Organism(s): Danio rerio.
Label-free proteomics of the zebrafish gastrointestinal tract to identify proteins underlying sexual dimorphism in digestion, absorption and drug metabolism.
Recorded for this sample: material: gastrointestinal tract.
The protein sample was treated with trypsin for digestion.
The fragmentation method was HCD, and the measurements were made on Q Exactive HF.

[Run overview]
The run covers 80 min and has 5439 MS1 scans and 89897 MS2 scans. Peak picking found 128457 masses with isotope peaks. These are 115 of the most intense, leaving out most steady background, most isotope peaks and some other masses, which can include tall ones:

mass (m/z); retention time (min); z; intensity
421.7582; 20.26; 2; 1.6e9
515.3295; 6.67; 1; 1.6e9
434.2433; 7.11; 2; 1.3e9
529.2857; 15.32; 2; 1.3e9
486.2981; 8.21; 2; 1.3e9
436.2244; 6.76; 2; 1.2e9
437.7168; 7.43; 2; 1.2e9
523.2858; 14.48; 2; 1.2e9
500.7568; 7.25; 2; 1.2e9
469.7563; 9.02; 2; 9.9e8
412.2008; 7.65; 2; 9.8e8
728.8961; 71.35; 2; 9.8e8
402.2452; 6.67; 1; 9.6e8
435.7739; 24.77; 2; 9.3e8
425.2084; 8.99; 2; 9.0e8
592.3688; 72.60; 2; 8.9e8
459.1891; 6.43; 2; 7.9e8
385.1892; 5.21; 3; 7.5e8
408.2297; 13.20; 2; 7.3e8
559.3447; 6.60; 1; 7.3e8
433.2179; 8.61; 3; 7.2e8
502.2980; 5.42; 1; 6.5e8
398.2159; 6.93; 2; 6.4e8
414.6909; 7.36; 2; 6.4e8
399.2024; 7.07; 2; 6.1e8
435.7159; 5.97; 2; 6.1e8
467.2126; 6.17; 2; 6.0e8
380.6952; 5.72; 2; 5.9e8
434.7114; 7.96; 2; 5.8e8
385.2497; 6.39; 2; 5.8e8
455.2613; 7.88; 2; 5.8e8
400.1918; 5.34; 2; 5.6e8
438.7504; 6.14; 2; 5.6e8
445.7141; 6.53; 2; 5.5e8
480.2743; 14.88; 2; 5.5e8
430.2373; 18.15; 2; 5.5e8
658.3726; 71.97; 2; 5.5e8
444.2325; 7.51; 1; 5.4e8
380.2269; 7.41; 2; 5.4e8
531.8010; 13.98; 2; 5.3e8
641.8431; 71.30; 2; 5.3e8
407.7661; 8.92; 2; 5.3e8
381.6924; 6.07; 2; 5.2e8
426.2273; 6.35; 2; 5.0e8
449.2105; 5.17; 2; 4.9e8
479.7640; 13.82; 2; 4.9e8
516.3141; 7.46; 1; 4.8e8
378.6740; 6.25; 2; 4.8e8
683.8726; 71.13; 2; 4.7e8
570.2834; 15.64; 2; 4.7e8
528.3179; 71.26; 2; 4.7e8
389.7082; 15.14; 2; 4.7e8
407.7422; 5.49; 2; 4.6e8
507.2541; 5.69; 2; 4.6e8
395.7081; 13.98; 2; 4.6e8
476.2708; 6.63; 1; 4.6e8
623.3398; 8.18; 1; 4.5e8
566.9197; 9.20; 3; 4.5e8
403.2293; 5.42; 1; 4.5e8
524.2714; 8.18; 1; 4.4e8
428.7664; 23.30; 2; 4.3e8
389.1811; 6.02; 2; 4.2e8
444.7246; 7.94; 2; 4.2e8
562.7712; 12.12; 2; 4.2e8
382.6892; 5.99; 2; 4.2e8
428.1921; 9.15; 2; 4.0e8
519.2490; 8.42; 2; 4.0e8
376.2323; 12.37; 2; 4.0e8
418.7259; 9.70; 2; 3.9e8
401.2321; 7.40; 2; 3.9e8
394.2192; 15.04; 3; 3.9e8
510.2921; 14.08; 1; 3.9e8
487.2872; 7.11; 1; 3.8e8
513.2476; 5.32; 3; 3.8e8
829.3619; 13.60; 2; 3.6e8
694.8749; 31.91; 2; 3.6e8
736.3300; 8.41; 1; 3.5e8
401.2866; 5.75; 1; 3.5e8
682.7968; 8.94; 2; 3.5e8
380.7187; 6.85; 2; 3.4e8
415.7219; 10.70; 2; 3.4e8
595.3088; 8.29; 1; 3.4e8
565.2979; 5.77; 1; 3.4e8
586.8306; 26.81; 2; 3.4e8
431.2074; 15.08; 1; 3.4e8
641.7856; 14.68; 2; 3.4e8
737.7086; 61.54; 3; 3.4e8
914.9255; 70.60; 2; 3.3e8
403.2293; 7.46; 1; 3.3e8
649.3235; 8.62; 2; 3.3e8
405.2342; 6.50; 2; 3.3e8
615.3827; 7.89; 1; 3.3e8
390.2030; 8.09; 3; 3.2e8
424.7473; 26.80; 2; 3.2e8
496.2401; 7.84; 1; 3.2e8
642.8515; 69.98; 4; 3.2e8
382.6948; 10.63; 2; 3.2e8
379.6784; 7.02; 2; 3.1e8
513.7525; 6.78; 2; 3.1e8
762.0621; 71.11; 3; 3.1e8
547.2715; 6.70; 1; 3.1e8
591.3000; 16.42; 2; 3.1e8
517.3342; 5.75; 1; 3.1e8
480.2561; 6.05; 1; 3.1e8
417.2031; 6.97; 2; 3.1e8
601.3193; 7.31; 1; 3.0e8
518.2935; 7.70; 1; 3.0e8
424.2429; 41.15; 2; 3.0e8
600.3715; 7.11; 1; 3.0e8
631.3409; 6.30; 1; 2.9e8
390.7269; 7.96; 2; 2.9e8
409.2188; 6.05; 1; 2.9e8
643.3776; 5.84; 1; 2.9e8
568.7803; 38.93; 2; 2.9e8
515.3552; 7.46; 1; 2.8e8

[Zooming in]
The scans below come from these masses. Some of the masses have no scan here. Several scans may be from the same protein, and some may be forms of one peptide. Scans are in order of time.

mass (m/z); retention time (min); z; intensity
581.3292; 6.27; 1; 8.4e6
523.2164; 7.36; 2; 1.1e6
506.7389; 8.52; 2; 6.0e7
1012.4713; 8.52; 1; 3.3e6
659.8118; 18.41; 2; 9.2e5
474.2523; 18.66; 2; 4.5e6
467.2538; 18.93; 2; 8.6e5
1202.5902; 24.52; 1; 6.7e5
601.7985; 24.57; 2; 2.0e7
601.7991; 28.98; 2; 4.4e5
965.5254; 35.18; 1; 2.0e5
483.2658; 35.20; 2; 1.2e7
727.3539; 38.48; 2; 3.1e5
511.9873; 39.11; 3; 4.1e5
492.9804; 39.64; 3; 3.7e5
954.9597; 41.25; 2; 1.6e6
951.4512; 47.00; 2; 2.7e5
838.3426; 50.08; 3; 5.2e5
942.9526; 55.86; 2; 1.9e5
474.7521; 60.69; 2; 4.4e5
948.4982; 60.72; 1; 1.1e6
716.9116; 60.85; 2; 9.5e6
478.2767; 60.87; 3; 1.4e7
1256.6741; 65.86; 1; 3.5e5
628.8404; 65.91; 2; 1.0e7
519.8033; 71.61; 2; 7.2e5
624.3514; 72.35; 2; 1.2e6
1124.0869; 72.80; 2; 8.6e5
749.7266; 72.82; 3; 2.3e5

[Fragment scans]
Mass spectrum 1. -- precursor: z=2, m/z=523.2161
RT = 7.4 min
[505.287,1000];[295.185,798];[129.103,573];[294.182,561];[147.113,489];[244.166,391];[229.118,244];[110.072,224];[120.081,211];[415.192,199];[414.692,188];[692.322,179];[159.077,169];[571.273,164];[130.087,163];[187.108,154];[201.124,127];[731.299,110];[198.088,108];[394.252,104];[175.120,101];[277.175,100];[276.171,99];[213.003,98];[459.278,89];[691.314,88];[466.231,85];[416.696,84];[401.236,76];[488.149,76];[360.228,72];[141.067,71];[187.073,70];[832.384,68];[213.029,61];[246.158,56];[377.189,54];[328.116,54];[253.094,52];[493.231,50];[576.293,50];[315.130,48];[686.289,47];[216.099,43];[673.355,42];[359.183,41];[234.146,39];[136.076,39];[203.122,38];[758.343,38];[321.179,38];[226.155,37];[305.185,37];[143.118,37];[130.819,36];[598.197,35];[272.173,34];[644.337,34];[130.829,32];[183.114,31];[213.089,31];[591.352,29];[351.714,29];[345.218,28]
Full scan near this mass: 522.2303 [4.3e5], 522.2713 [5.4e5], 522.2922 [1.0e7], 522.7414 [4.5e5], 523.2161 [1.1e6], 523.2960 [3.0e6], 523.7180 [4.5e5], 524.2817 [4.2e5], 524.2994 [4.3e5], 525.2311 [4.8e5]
Identified fragments:
* 129.103 = y1-H2O
* 147.113 = y1
* 244.166 = y2
* 159.077 = a2
* 571.273 = y5
* 130.087 = y1-NH3
* 731.299 = y6
* 187.073 = b2
* 315.130 = b3
* 226.155 = y2-H2O
Interpretation: DAQC(cam)PDDPK
Estimated probability: 98%

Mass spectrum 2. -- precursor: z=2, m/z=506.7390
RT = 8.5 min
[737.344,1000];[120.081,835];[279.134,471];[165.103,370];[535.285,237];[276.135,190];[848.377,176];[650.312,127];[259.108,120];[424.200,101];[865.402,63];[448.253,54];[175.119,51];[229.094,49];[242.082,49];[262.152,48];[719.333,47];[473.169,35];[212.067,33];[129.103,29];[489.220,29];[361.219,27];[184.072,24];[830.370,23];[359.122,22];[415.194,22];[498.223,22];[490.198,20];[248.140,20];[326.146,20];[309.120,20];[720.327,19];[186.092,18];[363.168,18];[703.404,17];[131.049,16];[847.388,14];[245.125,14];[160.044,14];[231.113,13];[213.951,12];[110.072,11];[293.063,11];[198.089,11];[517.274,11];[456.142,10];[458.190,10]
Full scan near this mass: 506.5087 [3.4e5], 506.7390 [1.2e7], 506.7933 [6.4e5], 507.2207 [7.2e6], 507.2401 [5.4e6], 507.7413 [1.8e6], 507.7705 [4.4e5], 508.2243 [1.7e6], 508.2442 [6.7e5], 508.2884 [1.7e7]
Identified fragments:
* 737.344 = y7
* 120.081 = Imm-F
* 535.285 = y5
* 276.135 = b2
* 848.377 = y8-NH3
* 650.312 = y6
* 259.108 = b2-NH3
* 424.200 = y8-H2O 2+
* 865.402 = y8
* 448.253 = y4
* 175.119 = y1
* 262.152 = y2
* 719.333 = y7-H2O
* 361.219 = y3
* 498.223 = p-NH3 2+
* 248.140 = a2
* 363.168 = b3
* 847.388 = y8-H2O
* 245.125 = y2-NH3
* 517.274 = y5-H2O
Interpretation: FQSDSSVSR
Estimated probability: 99%

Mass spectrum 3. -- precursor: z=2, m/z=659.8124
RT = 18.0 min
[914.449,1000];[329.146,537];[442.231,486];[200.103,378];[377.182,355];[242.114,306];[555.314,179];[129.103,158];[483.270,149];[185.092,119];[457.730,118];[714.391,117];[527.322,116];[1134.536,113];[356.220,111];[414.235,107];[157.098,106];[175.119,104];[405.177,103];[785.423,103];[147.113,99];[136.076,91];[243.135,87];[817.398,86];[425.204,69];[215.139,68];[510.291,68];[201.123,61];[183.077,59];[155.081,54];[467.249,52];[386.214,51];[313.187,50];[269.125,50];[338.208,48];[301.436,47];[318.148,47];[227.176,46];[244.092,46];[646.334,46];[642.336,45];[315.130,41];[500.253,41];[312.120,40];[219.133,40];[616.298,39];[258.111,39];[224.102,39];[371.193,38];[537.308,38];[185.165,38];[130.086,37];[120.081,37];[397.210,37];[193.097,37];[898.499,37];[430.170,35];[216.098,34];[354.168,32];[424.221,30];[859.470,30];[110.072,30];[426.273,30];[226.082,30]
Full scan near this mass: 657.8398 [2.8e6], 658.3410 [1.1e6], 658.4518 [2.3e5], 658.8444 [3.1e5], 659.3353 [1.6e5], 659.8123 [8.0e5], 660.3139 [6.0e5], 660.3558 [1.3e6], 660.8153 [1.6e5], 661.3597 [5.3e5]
Identified fragments:
* 914.449 = y8
* 377.182 = a4
* 242.114 = b3
* 483.270 = y4
* 185.092 = b2
* 457.730 = y8 2+
* 1134.536 = y10
* 157.098 = a2
* 175.119 = y1
* 405.177 = b4
* 136.076 = Imm-Y
* 817.398 = y7
* 386.214 = y3
* 269.125 = PGN internal
* 318.148 = PGY internal
* 646.334 = y5
* 616.298 = y11 2+
* 224.102 = b3-H2O
Interpretation: SPGYPGNYPPNR
Estimated probability: 99%

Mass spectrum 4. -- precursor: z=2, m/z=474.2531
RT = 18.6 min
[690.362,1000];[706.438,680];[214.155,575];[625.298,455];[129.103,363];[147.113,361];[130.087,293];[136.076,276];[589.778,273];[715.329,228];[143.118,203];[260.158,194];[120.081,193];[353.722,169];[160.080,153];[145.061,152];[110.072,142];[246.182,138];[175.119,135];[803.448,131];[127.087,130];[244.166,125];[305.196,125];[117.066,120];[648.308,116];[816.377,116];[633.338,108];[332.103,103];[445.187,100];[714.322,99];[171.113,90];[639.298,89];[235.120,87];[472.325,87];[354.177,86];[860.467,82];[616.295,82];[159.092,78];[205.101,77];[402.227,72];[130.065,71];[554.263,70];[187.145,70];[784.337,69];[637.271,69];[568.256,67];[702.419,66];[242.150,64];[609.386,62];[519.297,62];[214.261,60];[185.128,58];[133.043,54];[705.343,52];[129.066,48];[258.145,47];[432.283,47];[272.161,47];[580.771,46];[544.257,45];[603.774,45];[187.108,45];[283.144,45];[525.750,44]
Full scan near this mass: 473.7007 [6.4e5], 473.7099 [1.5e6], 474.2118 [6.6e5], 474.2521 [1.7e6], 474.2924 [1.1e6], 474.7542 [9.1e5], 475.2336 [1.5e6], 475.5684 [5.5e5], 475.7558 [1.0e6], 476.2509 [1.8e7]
Identified fragments:
* 690.362 = y6
* 129.103 = y1-H2O
* 147.113 = y1
* 130.087 = y1-NH3
* 145.061 = b2
* 246.182 = y2
* 803.448 = y7
* 117.066 = a2
* 633.338 = y5
* 332.103 = GNC(cam) internal
* 445.187 = LGNC(cam) internal
* 860.467 = y8
* 402.227 = y7 2+
* 519.297 = y4
* 133.043 = Imm-C(cam)
* 258.145 = b3
Interpretation: SGLGNC(cam)LVK
Estimated probability: 99%

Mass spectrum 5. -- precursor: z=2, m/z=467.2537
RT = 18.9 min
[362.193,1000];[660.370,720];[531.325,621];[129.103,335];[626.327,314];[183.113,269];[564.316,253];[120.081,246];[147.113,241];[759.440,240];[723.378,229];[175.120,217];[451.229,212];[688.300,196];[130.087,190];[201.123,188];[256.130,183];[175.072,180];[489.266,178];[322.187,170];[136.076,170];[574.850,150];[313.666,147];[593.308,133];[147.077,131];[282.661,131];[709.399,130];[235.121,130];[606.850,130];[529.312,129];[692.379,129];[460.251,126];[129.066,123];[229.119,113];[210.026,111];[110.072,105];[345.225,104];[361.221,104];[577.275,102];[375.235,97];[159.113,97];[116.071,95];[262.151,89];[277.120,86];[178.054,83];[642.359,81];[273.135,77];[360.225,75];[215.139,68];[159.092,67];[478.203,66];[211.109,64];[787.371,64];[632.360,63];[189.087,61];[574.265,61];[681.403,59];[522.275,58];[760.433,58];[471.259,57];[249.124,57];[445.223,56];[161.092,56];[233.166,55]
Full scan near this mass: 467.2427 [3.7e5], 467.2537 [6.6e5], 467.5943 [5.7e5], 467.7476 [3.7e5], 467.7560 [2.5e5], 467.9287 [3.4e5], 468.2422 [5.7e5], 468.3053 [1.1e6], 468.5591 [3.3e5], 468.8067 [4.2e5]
Identified fragments:
* 660.370 = y6
* 531.325 = y5
* 759.440 = y7
* 175.120 = y1
* 256.130 = b3-H2O
* 175.072 = b2
* 147.077 = a2
* 361.221 = y3
* 262.151 = y2
* 642.359 = y6-H2O
Interpretation: SSVEGLVSR
Estimated probability: 99%

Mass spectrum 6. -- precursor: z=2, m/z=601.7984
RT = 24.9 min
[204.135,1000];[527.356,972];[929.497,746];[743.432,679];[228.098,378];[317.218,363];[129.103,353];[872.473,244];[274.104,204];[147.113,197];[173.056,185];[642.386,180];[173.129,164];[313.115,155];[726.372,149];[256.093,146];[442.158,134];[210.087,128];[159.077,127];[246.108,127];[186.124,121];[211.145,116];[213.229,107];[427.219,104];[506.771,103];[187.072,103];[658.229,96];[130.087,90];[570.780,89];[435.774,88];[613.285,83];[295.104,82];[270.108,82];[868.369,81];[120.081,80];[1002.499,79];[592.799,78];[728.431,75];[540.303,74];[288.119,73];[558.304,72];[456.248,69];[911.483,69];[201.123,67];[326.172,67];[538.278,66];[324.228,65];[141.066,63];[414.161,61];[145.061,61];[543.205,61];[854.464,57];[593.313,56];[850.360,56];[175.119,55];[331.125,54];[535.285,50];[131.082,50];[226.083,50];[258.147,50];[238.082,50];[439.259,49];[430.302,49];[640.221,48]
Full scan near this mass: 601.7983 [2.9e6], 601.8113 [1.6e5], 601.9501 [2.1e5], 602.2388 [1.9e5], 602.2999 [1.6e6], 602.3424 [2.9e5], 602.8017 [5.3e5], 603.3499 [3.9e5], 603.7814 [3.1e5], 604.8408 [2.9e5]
Identified fragments:
* 204.135 = y2
* 527.356 = y5
* 929.497 = y9
* 743.432 = y7
* 317.218 = y3
* 129.103 = y1-H2O
* 872.473 = y8
* 274.104 = b3
* 147.113 = y1
* 173.056 = b2
* 642.386 = y6
* 313.115 = b4-H2O
* 256.093 = b3-H2O
* 442.158 = b5-H2O
* 159.077 = GT internal
* 246.108 = a3
* 186.124 = y2-H2O
* 211.145 = PL internal
* 427.219 = TDPL internal
* 506.771 = y10-H2O 2+
* 187.072 = GE internal
* 658.229 = b7-H2O
* 130.087 = y1-NH3
* 270.108 = TGE-H2O internal
* 868.369 = b9-H2O
* 592.799 = p-H2O 2+
* 288.119 = TGE internal
* 456.248 = y9-H2O 2+
* 911.483 = y9-H2O
* 326.172 = DPL internal
* 324.228 = PLI internal
* 141.066 = GT-H2O internal
* 145.061 = a2
* 543.205 = b6-H2O
* 854.464 = y8-H2O
* 331.125 = b4
* 535.285 = y11-H2O 2+
* 131.082 = GT-CO internal
* 439.259 = DPLI internal
* 430.302 = y4
Interpretation: DGTGETDPLIGK
Estimated probability: 99%

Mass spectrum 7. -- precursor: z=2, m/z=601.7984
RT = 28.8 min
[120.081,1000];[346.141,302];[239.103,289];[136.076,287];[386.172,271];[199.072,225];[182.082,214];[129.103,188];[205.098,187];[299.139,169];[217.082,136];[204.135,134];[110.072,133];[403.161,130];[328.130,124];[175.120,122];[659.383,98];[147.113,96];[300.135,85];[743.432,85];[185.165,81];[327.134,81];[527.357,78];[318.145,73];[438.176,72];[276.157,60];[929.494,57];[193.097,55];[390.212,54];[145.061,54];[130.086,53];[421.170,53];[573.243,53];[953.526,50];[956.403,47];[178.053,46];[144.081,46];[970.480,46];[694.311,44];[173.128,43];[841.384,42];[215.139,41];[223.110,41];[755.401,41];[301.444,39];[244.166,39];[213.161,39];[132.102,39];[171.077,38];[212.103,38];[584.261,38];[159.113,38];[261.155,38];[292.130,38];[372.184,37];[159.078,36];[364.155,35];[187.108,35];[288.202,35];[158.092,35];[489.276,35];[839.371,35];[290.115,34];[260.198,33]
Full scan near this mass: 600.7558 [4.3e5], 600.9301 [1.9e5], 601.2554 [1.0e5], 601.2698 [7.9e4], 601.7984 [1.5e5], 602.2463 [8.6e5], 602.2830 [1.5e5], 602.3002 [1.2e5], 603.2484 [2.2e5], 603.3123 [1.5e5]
Same precursor as scan 6, but 4 min later. The peaks in common include that scan's y1, y2, y5, y7 and y9.
Identified fragments:
* 129.103 = y1-H2O
* 204.135 = y2
* 147.113 = y1
* 743.432 = y7
* 527.357 = y5
* 929.494 = y9
* 145.061 = a2
* 130.086 = y1-NH3
* 187.108 = y2-NH3
Interpretation: DGTGETDPLIGK
Estimated probability: 85%
Alternatives: DTGGETDPLIGK, probability 5%

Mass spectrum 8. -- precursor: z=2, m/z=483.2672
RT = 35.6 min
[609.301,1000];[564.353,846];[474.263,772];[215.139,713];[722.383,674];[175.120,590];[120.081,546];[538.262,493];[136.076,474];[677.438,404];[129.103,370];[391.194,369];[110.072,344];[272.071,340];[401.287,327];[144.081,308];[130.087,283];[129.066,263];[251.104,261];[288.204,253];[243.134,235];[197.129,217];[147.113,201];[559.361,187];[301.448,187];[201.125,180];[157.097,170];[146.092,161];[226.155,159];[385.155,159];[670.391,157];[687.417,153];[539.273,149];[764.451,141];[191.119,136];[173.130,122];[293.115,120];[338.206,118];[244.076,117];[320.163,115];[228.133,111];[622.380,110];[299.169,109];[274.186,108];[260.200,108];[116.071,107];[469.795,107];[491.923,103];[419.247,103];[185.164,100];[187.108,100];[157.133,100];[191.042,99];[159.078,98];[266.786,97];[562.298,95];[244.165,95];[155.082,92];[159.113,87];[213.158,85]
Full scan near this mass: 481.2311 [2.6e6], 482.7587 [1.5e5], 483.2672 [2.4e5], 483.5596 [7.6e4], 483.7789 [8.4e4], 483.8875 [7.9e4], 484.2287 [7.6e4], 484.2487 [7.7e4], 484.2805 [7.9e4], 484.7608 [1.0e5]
Identified fragments:
* 564.353 = y4
* 474.263 = p-H2O 2+
* 175.120 = y1
* 136.076 = Imm-Y
* 677.438 = y5
* 272.071 = b2-NH3
* 401.287 = y3
* 288.204 = y2
* 385.155 = b3-NH3
Interpretation: QC(cam)IYIIR
Estimated probability: 98%

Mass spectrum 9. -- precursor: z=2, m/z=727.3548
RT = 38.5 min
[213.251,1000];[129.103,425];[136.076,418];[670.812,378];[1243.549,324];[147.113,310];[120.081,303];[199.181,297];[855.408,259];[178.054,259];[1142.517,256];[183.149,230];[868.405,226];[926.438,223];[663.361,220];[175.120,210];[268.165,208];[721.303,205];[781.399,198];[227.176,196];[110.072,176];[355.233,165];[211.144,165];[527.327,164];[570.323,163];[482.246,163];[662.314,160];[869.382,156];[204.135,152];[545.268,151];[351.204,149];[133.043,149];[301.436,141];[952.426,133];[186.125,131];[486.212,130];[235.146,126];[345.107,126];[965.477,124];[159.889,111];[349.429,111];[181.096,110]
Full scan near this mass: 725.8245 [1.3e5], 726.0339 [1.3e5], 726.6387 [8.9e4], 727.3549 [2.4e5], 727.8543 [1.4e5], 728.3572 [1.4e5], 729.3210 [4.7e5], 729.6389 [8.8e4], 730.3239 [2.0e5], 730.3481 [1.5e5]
Identified fragments:
* 129.103 = y1-H2O
* 670.812 = y13 2+
* 1243.549 = y12
* 147.113 = y1
* 120.081 = Imm-F
* 855.408 = y8
* 1142.517 = y11
* 183.149 = a2
* 926.438 = y9
* 211.144 = b2
* 482.246 = y4
* 204.135 = y2
* 351.204 = y3
* 186.125 = y2-H2O
Interpretation: LPTSEANTSAMFGK
Estimated probability: 99%

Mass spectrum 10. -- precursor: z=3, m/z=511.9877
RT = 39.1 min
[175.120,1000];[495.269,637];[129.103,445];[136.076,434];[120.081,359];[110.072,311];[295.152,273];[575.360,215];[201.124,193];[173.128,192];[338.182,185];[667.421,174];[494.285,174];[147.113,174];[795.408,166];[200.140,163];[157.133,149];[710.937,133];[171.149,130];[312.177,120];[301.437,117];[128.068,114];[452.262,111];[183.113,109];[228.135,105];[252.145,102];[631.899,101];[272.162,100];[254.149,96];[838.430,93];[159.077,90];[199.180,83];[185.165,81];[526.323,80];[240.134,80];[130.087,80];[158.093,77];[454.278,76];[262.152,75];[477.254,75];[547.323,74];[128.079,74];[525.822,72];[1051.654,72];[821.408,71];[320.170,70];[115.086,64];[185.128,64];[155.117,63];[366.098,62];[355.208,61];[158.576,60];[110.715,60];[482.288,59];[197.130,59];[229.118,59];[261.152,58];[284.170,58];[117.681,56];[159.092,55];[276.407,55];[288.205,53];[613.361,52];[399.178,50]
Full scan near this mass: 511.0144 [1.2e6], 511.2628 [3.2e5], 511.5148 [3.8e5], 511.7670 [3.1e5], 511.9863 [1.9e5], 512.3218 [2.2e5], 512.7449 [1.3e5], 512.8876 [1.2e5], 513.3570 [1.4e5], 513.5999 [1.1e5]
Identified fragments:
* 129.103 = y1-H2O
* 110.072 = Imm-H
* 575.360 = y10 2+
* 201.124 = b2
* 173.128 = a2
* 667.421 = y12 2+
* 147.113 = y1
* 710.937 = y13 2+
* 183.113 = b2-H2O
* 631.899 = y11 2+
* 272.162 = b3
* 254.149 = b3-H2O
* 526.323 = y9 2+ M+1
* 130.087 = y1-NH3
* 454.278 = y4
* 525.822 = y9 2+
* 284.170 = y2
Interpretation: LSAIVAK(cam)QVLLGHK
Estimated probability: 70%
Alternatives: another sequence or form, probability 30%

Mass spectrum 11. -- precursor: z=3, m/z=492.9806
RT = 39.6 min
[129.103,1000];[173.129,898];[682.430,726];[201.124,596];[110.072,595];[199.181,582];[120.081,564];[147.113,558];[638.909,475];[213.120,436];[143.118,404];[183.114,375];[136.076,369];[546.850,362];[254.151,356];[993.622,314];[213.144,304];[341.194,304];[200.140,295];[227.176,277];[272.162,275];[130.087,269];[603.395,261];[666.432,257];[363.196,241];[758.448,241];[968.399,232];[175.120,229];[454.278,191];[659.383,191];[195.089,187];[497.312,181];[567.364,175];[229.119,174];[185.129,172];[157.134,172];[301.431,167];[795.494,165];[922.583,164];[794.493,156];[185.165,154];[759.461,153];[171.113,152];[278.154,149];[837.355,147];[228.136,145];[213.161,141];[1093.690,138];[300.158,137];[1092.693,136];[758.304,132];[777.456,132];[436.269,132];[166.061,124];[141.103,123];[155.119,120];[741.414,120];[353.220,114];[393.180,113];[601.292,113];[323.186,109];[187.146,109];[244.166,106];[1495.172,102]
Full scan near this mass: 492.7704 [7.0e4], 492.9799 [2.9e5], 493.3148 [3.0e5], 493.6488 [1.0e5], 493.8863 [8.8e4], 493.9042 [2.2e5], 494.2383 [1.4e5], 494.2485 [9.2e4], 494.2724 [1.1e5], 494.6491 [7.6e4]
Identified fragments:
* 129.103 = y1-H2O
* 173.129 = a2
* 682.430 = y13 2+
* 201.124 = b2
* 110.072 = Imm-H
* 199.181 = LL-CO internal
* 147.113 = y1
* 638.909 = y12 2+
* 143.118 = VA-CO internal
* 183.114 = b2-H2O
* 546.850 = y10 2+
* 254.151 = b3-H2O
* 993.622 = y9
* 341.194 = y3
* 200.140 = AK internal
* 227.176 = LL internal
* 272.162 = b3
* 130.087 = y1-NH3
* 603.395 = y11 2+
* 666.432 = y6
* 454.278 = y4
* 195.089 = GH internal
* 497.312 = y9 2+
* 567.364 = y5
* 185.129 = AI internal
* 157.134 = AI-CO internal
* 922.583 = y8
* 794.493 = y7
* 185.165 = IV-CO internal
* 171.113 = VA internal
* 228.136 = QV internal
* 213.161 = IV internal
* 1093.690 = y10 M+1
* 1092.693 = y10
* 777.456 = y7-NH3
* 436.269 = y4-H2O
* 323.186 = y3-H2O
* 244.166 = a3
Interpretation: LSAIVAKQVLLGHK
Estimated probability: 99%

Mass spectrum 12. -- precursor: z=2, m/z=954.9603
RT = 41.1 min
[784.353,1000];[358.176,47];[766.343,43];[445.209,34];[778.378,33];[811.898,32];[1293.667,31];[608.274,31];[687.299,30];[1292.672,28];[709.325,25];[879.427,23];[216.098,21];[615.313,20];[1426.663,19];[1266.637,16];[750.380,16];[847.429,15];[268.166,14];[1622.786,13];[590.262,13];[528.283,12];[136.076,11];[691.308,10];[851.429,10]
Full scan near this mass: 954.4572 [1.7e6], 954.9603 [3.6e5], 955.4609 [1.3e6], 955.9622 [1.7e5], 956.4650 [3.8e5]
Identified fragments:
* 811.898 = y15 2+
* 216.098 = b2
* 1426.663 = y13
* 1266.637 = y12
* 1622.786 = y15
* 136.076 = Imm-Y
Interpretation: SQAPVC(cam)GGQLTNTYGDIK
Estimated probability: 60%
Alternatives: another sequence or form, probability 40%

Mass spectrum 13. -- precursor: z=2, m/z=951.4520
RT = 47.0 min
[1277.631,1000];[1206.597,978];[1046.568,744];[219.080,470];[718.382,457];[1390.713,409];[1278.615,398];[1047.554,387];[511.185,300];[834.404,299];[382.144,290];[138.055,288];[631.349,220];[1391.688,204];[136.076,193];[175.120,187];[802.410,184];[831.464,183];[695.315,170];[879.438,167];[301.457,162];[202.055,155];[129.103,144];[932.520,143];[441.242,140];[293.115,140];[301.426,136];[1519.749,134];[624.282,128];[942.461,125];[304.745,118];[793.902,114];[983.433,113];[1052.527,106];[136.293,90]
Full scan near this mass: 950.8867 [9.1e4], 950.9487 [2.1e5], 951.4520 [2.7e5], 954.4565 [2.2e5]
Identified fragments:
* 1277.631 = y13
* 1206.597 = y12
* 1046.568 = y11
* 219.080 = b2
* 718.382 = y7
* 1390.713 = y14
* 511.185 = b4
* 382.144 = b3
* 631.349 = y6
* 136.076 = Imm-Y
* 175.120 = y1
* 831.464 = y8
* 695.315 = b6
* 932.520 = y9
* 293.115 = YE internal
* 1519.749 = y15
* 624.282 = b5
Interpretation: AM(ox)YELAC(cam)GGTLSGTGQIR isolated at M+1
Estimated probability: 99%

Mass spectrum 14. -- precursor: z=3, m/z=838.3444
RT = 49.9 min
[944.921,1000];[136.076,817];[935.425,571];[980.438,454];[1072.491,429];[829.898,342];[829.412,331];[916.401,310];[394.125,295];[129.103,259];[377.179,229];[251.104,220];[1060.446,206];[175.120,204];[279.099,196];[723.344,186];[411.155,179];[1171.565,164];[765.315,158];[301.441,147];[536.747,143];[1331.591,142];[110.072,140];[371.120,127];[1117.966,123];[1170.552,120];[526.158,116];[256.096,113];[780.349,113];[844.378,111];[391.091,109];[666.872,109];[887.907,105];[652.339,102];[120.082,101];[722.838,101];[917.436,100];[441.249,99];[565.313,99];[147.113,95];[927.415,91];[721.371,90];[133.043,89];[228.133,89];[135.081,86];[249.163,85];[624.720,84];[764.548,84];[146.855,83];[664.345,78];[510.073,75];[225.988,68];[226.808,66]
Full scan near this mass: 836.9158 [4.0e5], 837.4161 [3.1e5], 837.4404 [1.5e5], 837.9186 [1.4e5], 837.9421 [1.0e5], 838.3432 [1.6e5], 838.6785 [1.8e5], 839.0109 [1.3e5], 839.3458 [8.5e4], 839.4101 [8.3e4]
Identified fragments:
* 944.921 = y17 2+
* 136.076 = Imm-Y
* 935.425 = y8
* 980.438 = y18 2+
* 1072.491 = y9
* 916.401 = y16 2+
* 394.125 = b3
* 377.179 = y3
* 251.104 = a2
* 1060.446 = y19 2+
* 175.120 = y1
* 279.099 = b2
* 1171.565 = y10
* 765.315 = y6
* 536.747 = y9 2+
* 1331.591 = y11
* 110.072 = Imm-H
* 1117.966 = y20 2+
* 780.349 = y13 2+
* 844.378 = y14 2+
* 391.091 = DDC(cam) internal
* 887.907 = y15 2+
* 722.838 = y12 2+
* 133.043 = Imm-C(cam)
Interpretation: YDDC(cam)AGGSQDLC(cam)VHGLC(cam)IDSDR
Estimated probability: 99%

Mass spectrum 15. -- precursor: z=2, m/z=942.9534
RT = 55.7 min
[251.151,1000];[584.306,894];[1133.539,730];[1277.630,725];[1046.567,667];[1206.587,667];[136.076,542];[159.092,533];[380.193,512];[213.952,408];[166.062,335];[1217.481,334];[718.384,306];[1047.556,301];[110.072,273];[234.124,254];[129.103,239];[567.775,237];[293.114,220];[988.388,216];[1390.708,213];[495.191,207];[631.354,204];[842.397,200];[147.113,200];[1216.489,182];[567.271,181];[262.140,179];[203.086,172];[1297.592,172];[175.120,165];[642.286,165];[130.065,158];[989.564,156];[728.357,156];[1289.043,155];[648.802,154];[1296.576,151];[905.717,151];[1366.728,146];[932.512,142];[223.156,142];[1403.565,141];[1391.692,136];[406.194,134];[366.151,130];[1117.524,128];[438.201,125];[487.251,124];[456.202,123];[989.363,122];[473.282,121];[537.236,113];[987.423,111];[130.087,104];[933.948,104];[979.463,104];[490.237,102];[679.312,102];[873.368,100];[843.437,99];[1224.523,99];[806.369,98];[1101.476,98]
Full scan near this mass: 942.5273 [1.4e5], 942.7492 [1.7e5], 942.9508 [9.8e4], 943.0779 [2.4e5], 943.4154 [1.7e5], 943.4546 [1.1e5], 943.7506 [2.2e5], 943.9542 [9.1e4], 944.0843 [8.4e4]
Identified fragments:
* 1277.630 = y13
* 1046.567 = y11
* 1206.587 = y12
* 136.076 = Imm-Y
* 718.384 = y7
* 1390.708 = y14
* 495.191 = b4
* 631.354 = y6
* 203.086 = b2
* 175.120 = y1
* 932.512 = y9
* 366.151 = b3
* 473.282 = y4
* 537.236 = MYEL internal
* 933.948 = p-H2O 2+
* 679.312 = b6
Interpretation: AMYELAC(cam)GGTLSGTGQIR
Estimated probability: 99%

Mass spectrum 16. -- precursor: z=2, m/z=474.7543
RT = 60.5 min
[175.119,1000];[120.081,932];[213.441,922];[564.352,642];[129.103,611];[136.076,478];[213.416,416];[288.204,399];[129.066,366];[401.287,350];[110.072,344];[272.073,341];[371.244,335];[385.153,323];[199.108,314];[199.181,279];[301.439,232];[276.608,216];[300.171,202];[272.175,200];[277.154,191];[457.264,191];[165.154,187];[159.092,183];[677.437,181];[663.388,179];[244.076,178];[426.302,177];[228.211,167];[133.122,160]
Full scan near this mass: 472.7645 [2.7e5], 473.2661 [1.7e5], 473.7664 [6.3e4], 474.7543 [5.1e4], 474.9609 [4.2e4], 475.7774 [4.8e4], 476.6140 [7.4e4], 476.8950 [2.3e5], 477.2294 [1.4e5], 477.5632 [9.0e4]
Against scan 8, this peptide measures about 17.03 Da lighter. Recurring here: that scan's y1, y2, y3, y4 and y5.
Identified fragments:
* 175.119 = y1
* 564.352 = y4
* 136.076 = Imm-Y
* 288.204 = y2
* 401.287 = y3
* 272.073 = b2
* 385.153 = b3
* 677.437 = y5
* 244.076 = a2
Interpretation: (pyro)-QC(cam)IYIIR
Estimated probability: 99%

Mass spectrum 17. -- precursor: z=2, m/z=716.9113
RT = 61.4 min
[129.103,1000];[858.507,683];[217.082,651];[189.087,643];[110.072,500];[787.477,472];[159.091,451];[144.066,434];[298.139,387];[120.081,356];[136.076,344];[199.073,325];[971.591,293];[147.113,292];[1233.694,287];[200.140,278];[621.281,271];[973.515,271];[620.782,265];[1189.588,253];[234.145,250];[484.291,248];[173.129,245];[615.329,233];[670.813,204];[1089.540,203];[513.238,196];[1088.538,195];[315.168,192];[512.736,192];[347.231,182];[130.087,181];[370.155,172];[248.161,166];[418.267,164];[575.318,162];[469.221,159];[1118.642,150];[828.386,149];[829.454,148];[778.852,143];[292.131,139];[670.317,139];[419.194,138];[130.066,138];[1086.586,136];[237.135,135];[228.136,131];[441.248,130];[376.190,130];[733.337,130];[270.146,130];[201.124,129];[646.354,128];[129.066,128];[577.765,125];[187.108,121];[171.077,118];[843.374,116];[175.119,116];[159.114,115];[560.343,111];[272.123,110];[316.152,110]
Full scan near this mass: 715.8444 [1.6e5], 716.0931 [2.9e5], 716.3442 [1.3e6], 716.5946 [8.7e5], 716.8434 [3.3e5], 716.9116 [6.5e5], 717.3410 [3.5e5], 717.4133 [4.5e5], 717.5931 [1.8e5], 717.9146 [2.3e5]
Identified fragments:
* 129.103 = y1-H2O
* 858.507 = y10
* 787.477 = y9
* 298.139 = b3-NH3
* 120.081 = Imm-F
* 971.591 = y11
* 147.113 = y1
* 1233.694 = y13
* 200.140 = b2
* 234.145 = y2
* 315.168 = b3
* 347.231 = y3
* 130.087 = y1-NH3
* 418.267 = y4
* 575.318 = b5
* 1086.586 = b12
* 228.136 = GGI internal
* 376.190 = DFL internal
* 646.354 = b6
* 560.343 = y6
Interpretation: AKDFLAGGIAAAISK
Estimated probability: 99%

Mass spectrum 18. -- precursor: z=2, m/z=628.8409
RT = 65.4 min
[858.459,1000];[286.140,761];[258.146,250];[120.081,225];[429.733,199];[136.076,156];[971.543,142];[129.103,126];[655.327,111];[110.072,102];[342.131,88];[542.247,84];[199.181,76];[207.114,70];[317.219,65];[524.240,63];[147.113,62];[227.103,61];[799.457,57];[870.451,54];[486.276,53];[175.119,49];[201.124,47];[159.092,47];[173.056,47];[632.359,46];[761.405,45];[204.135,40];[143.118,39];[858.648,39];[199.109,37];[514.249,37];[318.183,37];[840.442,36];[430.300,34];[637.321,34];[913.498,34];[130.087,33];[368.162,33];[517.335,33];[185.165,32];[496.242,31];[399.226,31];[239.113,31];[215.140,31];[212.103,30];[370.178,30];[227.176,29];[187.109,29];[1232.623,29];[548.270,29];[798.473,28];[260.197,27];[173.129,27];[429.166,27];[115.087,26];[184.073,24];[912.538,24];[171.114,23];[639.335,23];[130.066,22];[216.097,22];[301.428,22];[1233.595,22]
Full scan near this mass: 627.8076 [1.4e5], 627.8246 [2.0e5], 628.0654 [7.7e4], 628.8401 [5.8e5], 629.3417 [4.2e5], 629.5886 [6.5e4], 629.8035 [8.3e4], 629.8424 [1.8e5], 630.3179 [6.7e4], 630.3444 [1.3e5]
Identified fragments:
* 858.459 = y8
* 286.140 = b3
* 258.146 = a3
* 429.733 = y8 2+
* 971.543 = y9
* 129.103 = y1-H2O
* 655.327 = PEDSLL internal
* 342.131 = PED internal
* 542.247 = PEDSL internal
* 199.181 = LL-CO internal
* 317.219 = y3
* 147.113 = y1
* 227.103 = PE internal
* 486.276 = y9 2+
* 201.124 = SL internal
* 173.056 = b2
* 632.359 = y6
* 761.405 = y7
* 204.135 = y2
* 143.118 = GL-CO internal
* 199.109 = PE-CO internal
* 840.442 = y8-H2O
* 430.300 = y4
* 130.087 = y1-NH3
* 517.335 = y5
* 399.226 = b4
* 227.176 = LL internal
* 187.109 = y2-NH3
* 173.129 = SL-CO internal
* 429.166 = PEDS internal
* 171.114 = GL internal
Interpretation: DGLLPEDSLLGK
Estimated probability: 99%

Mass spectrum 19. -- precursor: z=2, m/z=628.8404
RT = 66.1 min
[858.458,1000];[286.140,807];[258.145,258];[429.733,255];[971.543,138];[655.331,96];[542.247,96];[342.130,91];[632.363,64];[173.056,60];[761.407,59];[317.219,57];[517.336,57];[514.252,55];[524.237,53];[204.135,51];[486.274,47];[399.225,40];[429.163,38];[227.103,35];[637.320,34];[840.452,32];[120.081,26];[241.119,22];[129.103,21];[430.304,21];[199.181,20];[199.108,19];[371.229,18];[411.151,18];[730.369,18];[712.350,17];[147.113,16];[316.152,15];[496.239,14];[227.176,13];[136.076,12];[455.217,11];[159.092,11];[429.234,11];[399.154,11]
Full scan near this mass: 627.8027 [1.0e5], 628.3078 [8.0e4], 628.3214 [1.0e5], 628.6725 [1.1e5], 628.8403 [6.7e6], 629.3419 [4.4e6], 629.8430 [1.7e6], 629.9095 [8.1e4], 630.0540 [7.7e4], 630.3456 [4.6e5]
The same precursor as scan 18. The peaks in common include scan 18's y4, y5, y6, y7, y8, y8 2+, y9 and y9 2+.
Identified fragments:
* 858.458 = y8
* 286.140 = b3
* 258.145 = a3
* 429.733 = y8 2+
* 971.543 = y9
* 655.331 = PEDSLL internal
* 542.247 = PEDSL internal
* 342.130 = PED internal
* 632.363 = y6
* 173.056 = b2
* 761.407 = y7
* 317.219 = y3
* 517.336 = y5
* 204.135 = y2
* 486.274 = y9 2+
* 399.225 = b4
* 429.163 = PEDS internal
* 227.103 = PE internal
* 840.452 = y8-H2O
* 129.103 = y1-H2O
* 430.304 = y4
* 199.181 = LL-CO internal
* 199.108 = PE-CO internal
* 371.229 = a4
* 147.113 = y1
* 316.152 = DSL internal
* 227.176 = LL internal
* 455.217 = LPED internal
* 429.234 = DSLL internal
Interpretation: DGLLPEDSLLGK
Estimated probability: 99%

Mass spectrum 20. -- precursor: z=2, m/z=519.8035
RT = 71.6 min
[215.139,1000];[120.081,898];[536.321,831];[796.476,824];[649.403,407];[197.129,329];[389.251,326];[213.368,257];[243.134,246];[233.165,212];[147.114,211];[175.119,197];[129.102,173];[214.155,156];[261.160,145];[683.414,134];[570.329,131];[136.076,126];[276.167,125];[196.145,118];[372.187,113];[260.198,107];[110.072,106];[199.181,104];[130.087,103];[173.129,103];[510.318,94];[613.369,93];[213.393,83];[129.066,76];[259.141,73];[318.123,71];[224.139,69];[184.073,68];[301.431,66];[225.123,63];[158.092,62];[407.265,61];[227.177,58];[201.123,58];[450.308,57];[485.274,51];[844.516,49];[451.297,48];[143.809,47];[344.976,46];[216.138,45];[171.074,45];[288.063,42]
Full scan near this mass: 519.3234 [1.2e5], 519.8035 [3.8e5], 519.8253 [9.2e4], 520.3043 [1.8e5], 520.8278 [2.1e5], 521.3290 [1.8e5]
Identified fragments:
* 215.139 = a2
* 120.081 = Imm-F
* 536.321 = y4
* 796.476 = y6
* 649.403 = y5
* 389.251 = y3
* 243.134 = b2
* 233.165 = IF-CO internal
* 175.119 = y1
* 261.160 = IF internal
* 276.167 = y2
* 259.141 = y2-NH3
* 225.123 = b2-H2O
* 158.092 = y1-NH3
* 485.274 = b4-H2O
Interpretation: EIFLFITR
Estimated probability: 99%

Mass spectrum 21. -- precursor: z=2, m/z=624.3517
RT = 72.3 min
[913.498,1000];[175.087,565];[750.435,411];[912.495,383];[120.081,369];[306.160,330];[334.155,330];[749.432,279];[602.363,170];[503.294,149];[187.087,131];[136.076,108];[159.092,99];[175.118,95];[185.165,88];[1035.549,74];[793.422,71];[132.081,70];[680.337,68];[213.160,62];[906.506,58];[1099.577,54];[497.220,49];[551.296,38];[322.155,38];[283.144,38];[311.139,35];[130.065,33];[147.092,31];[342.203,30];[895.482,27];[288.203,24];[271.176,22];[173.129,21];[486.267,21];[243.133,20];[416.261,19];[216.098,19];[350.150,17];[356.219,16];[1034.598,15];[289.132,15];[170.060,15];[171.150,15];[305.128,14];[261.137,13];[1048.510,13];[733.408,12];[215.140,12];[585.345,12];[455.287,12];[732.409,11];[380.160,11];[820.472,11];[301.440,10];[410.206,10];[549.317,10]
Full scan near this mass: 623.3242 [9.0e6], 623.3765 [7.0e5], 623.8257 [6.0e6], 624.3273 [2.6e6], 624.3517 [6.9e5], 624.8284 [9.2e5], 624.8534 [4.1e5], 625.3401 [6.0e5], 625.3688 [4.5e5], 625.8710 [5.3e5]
Identified fragments:
* 913.498 = b8-H2O
* 120.081 = Imm-F
* 175.118 = y1
* 185.165 = a2
* 1035.549 = y9
* 793.422 = y7
* 680.337 = y6
* 213.160 = b2
* 906.506 = y8
* 551.296 = y5
* 342.203 = b3
* 356.219 = LEL internal
* 455.287 = b4
Interpretation: VLELLESFAAR
Estimated probability: 99%

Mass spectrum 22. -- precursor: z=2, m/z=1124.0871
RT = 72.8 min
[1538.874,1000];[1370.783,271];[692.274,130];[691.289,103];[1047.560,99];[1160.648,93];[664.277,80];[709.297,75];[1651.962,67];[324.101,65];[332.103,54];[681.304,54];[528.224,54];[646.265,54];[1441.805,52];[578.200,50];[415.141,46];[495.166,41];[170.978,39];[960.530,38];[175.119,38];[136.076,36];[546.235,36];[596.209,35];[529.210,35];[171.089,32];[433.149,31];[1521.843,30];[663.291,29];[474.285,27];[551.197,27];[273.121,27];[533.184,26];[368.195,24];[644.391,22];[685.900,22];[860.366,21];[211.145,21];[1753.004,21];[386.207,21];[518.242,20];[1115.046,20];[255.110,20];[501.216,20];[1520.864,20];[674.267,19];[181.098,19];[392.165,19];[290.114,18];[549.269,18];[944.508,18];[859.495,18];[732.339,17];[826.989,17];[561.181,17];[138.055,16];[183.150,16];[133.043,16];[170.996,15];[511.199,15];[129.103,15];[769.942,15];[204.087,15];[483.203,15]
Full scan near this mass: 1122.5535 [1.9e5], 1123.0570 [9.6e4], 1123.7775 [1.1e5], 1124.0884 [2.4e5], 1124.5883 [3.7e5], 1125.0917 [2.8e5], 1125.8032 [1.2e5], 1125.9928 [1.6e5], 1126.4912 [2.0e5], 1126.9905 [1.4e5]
Identified fragments:
* 1538.874 = y14
* 1370.783 = y12
* 692.274 = b6-NH3
* 691.289 = b6-H2O
* 1047.560 = y9
* 1160.648 = y10
* 709.297 = b6
* 1651.962 = y15
* 324.101 = b2
* 332.103 = C(cam)GN internal
* 681.304 = a6
* 1441.805 = y13
* 578.200 = b5-H2O
* 495.166 = b4
* 960.530 = y8
* 175.119 = y1
* 136.076 = Imm-Y
* 596.209 = b5
* 433.149 = C(cam)GNT internal
* 1521.843 = y14-NH3
* 474.285 = y3
* 273.121 = GNT internal
* 644.391 = y5
* 685.900 = y12 2+
* 860.366 = b8-NH3
* 211.145 = LP internal
* 1753.004 = y16
* 386.207 = GNTL internal
* 255.110 = GNT-H2O internal
* 1520.864 = y14-H2O
* 183.150 = LP-CO internal
* 133.043 = Imm-C(cam)
* 769.942 = y14 2+
Interpretation: YC(cam)GNTLPAPILSTTNGLWIR
Estimated probability: 99%

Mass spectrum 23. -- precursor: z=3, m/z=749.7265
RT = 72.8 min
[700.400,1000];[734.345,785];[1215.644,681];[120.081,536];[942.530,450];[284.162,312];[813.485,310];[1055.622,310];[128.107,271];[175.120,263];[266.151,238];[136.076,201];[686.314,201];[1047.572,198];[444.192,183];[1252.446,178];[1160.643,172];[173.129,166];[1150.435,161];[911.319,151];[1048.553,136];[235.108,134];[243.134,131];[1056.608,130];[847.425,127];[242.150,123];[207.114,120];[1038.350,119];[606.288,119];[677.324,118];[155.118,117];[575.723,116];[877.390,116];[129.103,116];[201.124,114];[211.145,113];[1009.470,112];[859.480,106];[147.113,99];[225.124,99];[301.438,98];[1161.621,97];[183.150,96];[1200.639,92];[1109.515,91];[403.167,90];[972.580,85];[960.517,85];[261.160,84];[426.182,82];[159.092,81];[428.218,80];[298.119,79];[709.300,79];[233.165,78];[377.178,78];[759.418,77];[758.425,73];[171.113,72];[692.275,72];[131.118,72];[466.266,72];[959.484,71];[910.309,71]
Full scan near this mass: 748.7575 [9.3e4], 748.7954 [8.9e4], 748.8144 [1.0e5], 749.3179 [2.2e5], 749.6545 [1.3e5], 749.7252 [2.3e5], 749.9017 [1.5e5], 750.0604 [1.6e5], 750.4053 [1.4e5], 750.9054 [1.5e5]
Same neutral mass as scan 22, in a different charge state and at about the same time. The peaks in common include scan 22's b6, y1, y9 and y10.
Identified fragments:
* 175.120 = y1
* 136.076 = Imm-Y
* 1047.572 = y9
* 1160.643 = y10
* 877.390 = b8
* 859.480 = y7
* 159.092 = Imm-W
* 709.300 = b6
* 758.425 = y6
* 692.275 = b6-NH3
Interpretation: YC(cam)GNTLPAPILSTTNGLWIR
Estimated probability: 90%

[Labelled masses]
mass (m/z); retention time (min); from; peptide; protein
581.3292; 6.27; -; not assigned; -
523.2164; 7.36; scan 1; DAQC(cam)PDDPK; pds5a
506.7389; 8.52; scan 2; FQSDSSVSR; cubn
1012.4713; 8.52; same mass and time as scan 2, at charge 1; FQSDSSVSR; cubn
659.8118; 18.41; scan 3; SPGYPGNYPPNR; cubn
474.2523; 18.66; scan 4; SGLGNC(cam)LVK; slc25a5
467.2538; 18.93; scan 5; SSVEGLVSR; rilp
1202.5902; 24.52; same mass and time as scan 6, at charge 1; DGTGETDPLIGK; cubn
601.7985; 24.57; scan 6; DGTGETDPLIGK; cubn
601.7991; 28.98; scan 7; DGTGETDPLIGK; cubn
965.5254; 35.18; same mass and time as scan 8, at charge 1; QC(cam)IYIIR; cubn
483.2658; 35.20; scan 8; QC(cam)IYIIR; cubn
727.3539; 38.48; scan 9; LPTSEANTSAMFGK; pds5a
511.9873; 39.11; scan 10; LSAIVAK(cam)QVLLGHK (uncertain); rpl13a, if the peptide is right
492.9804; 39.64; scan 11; LSAIVAKQVLLGHK; rpl13a
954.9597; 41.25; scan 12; SQAPVC(cam)GGQLTNTYGDIK (uncertain); cubn, if the peptide is right
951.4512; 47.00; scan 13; AM(ox)YELAC(cam)GGTLSGTGQIR isolated at M+1; cubn
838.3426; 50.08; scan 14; YDDC(cam)AGGSQDLC(cam)VHGLC(cam)IDSDR; cubn
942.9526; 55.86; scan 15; AMYELAC(cam)GGTLSGTGQIR; cubn
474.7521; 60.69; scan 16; (pyro)-QC(cam)IYIIR; cubn
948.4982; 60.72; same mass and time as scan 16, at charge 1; (pyro)-QC(cam)IYIIR; cubn
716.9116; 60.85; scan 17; AKDFLAGGIAAAISK; slc25a5
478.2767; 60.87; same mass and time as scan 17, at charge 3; AKDFLAGGIAAAISK; slc25a5
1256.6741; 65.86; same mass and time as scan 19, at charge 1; DGLLPEDSLLGK; cubn
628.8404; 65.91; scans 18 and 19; DGLLPEDSLLGK; cubn
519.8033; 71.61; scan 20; EIFLFITR; pds5a
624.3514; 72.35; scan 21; VLELLESFAAR; rilp
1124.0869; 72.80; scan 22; YC(cam)GNTLPAPILSTTNGLWIR; cubn
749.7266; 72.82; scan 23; YC(cam)GNTLPAPILSTTNGLWIR; cubn

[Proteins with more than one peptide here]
- Scans 1, 9 and 20: 3 peptides of Sister chromatid cohesion protein PDS5 homolog A (pds5a, A1L1F4). These scans cover residues 110-117, 520-533 and 1057-1065 of its 1320 residues.
- Scans 2, 3, 6, 7, 8, 13, 14, 15, 16, 18, 19, 22 and 23: 8 peptides of Cubilin (cubn, A0A8M9PME6). These scans cover residues 211-232, 606-617, 655-666, 736-742, 773-813 and 818-835 of its 3626 residues. Scan 12 may belong here too.
- Scans 4 and 17: 2 peptides of ADP/ATP translocase (slc25a5, Q8JHI0). These scans cover residues 9-23 and 155-163 of its 298 residues.
- Scans 5 and 21: 2 peptides of RILP-like protein 2 (rilp, E7F6M9). These scans cover residues 56-64 and 68-78 of its 441 residues.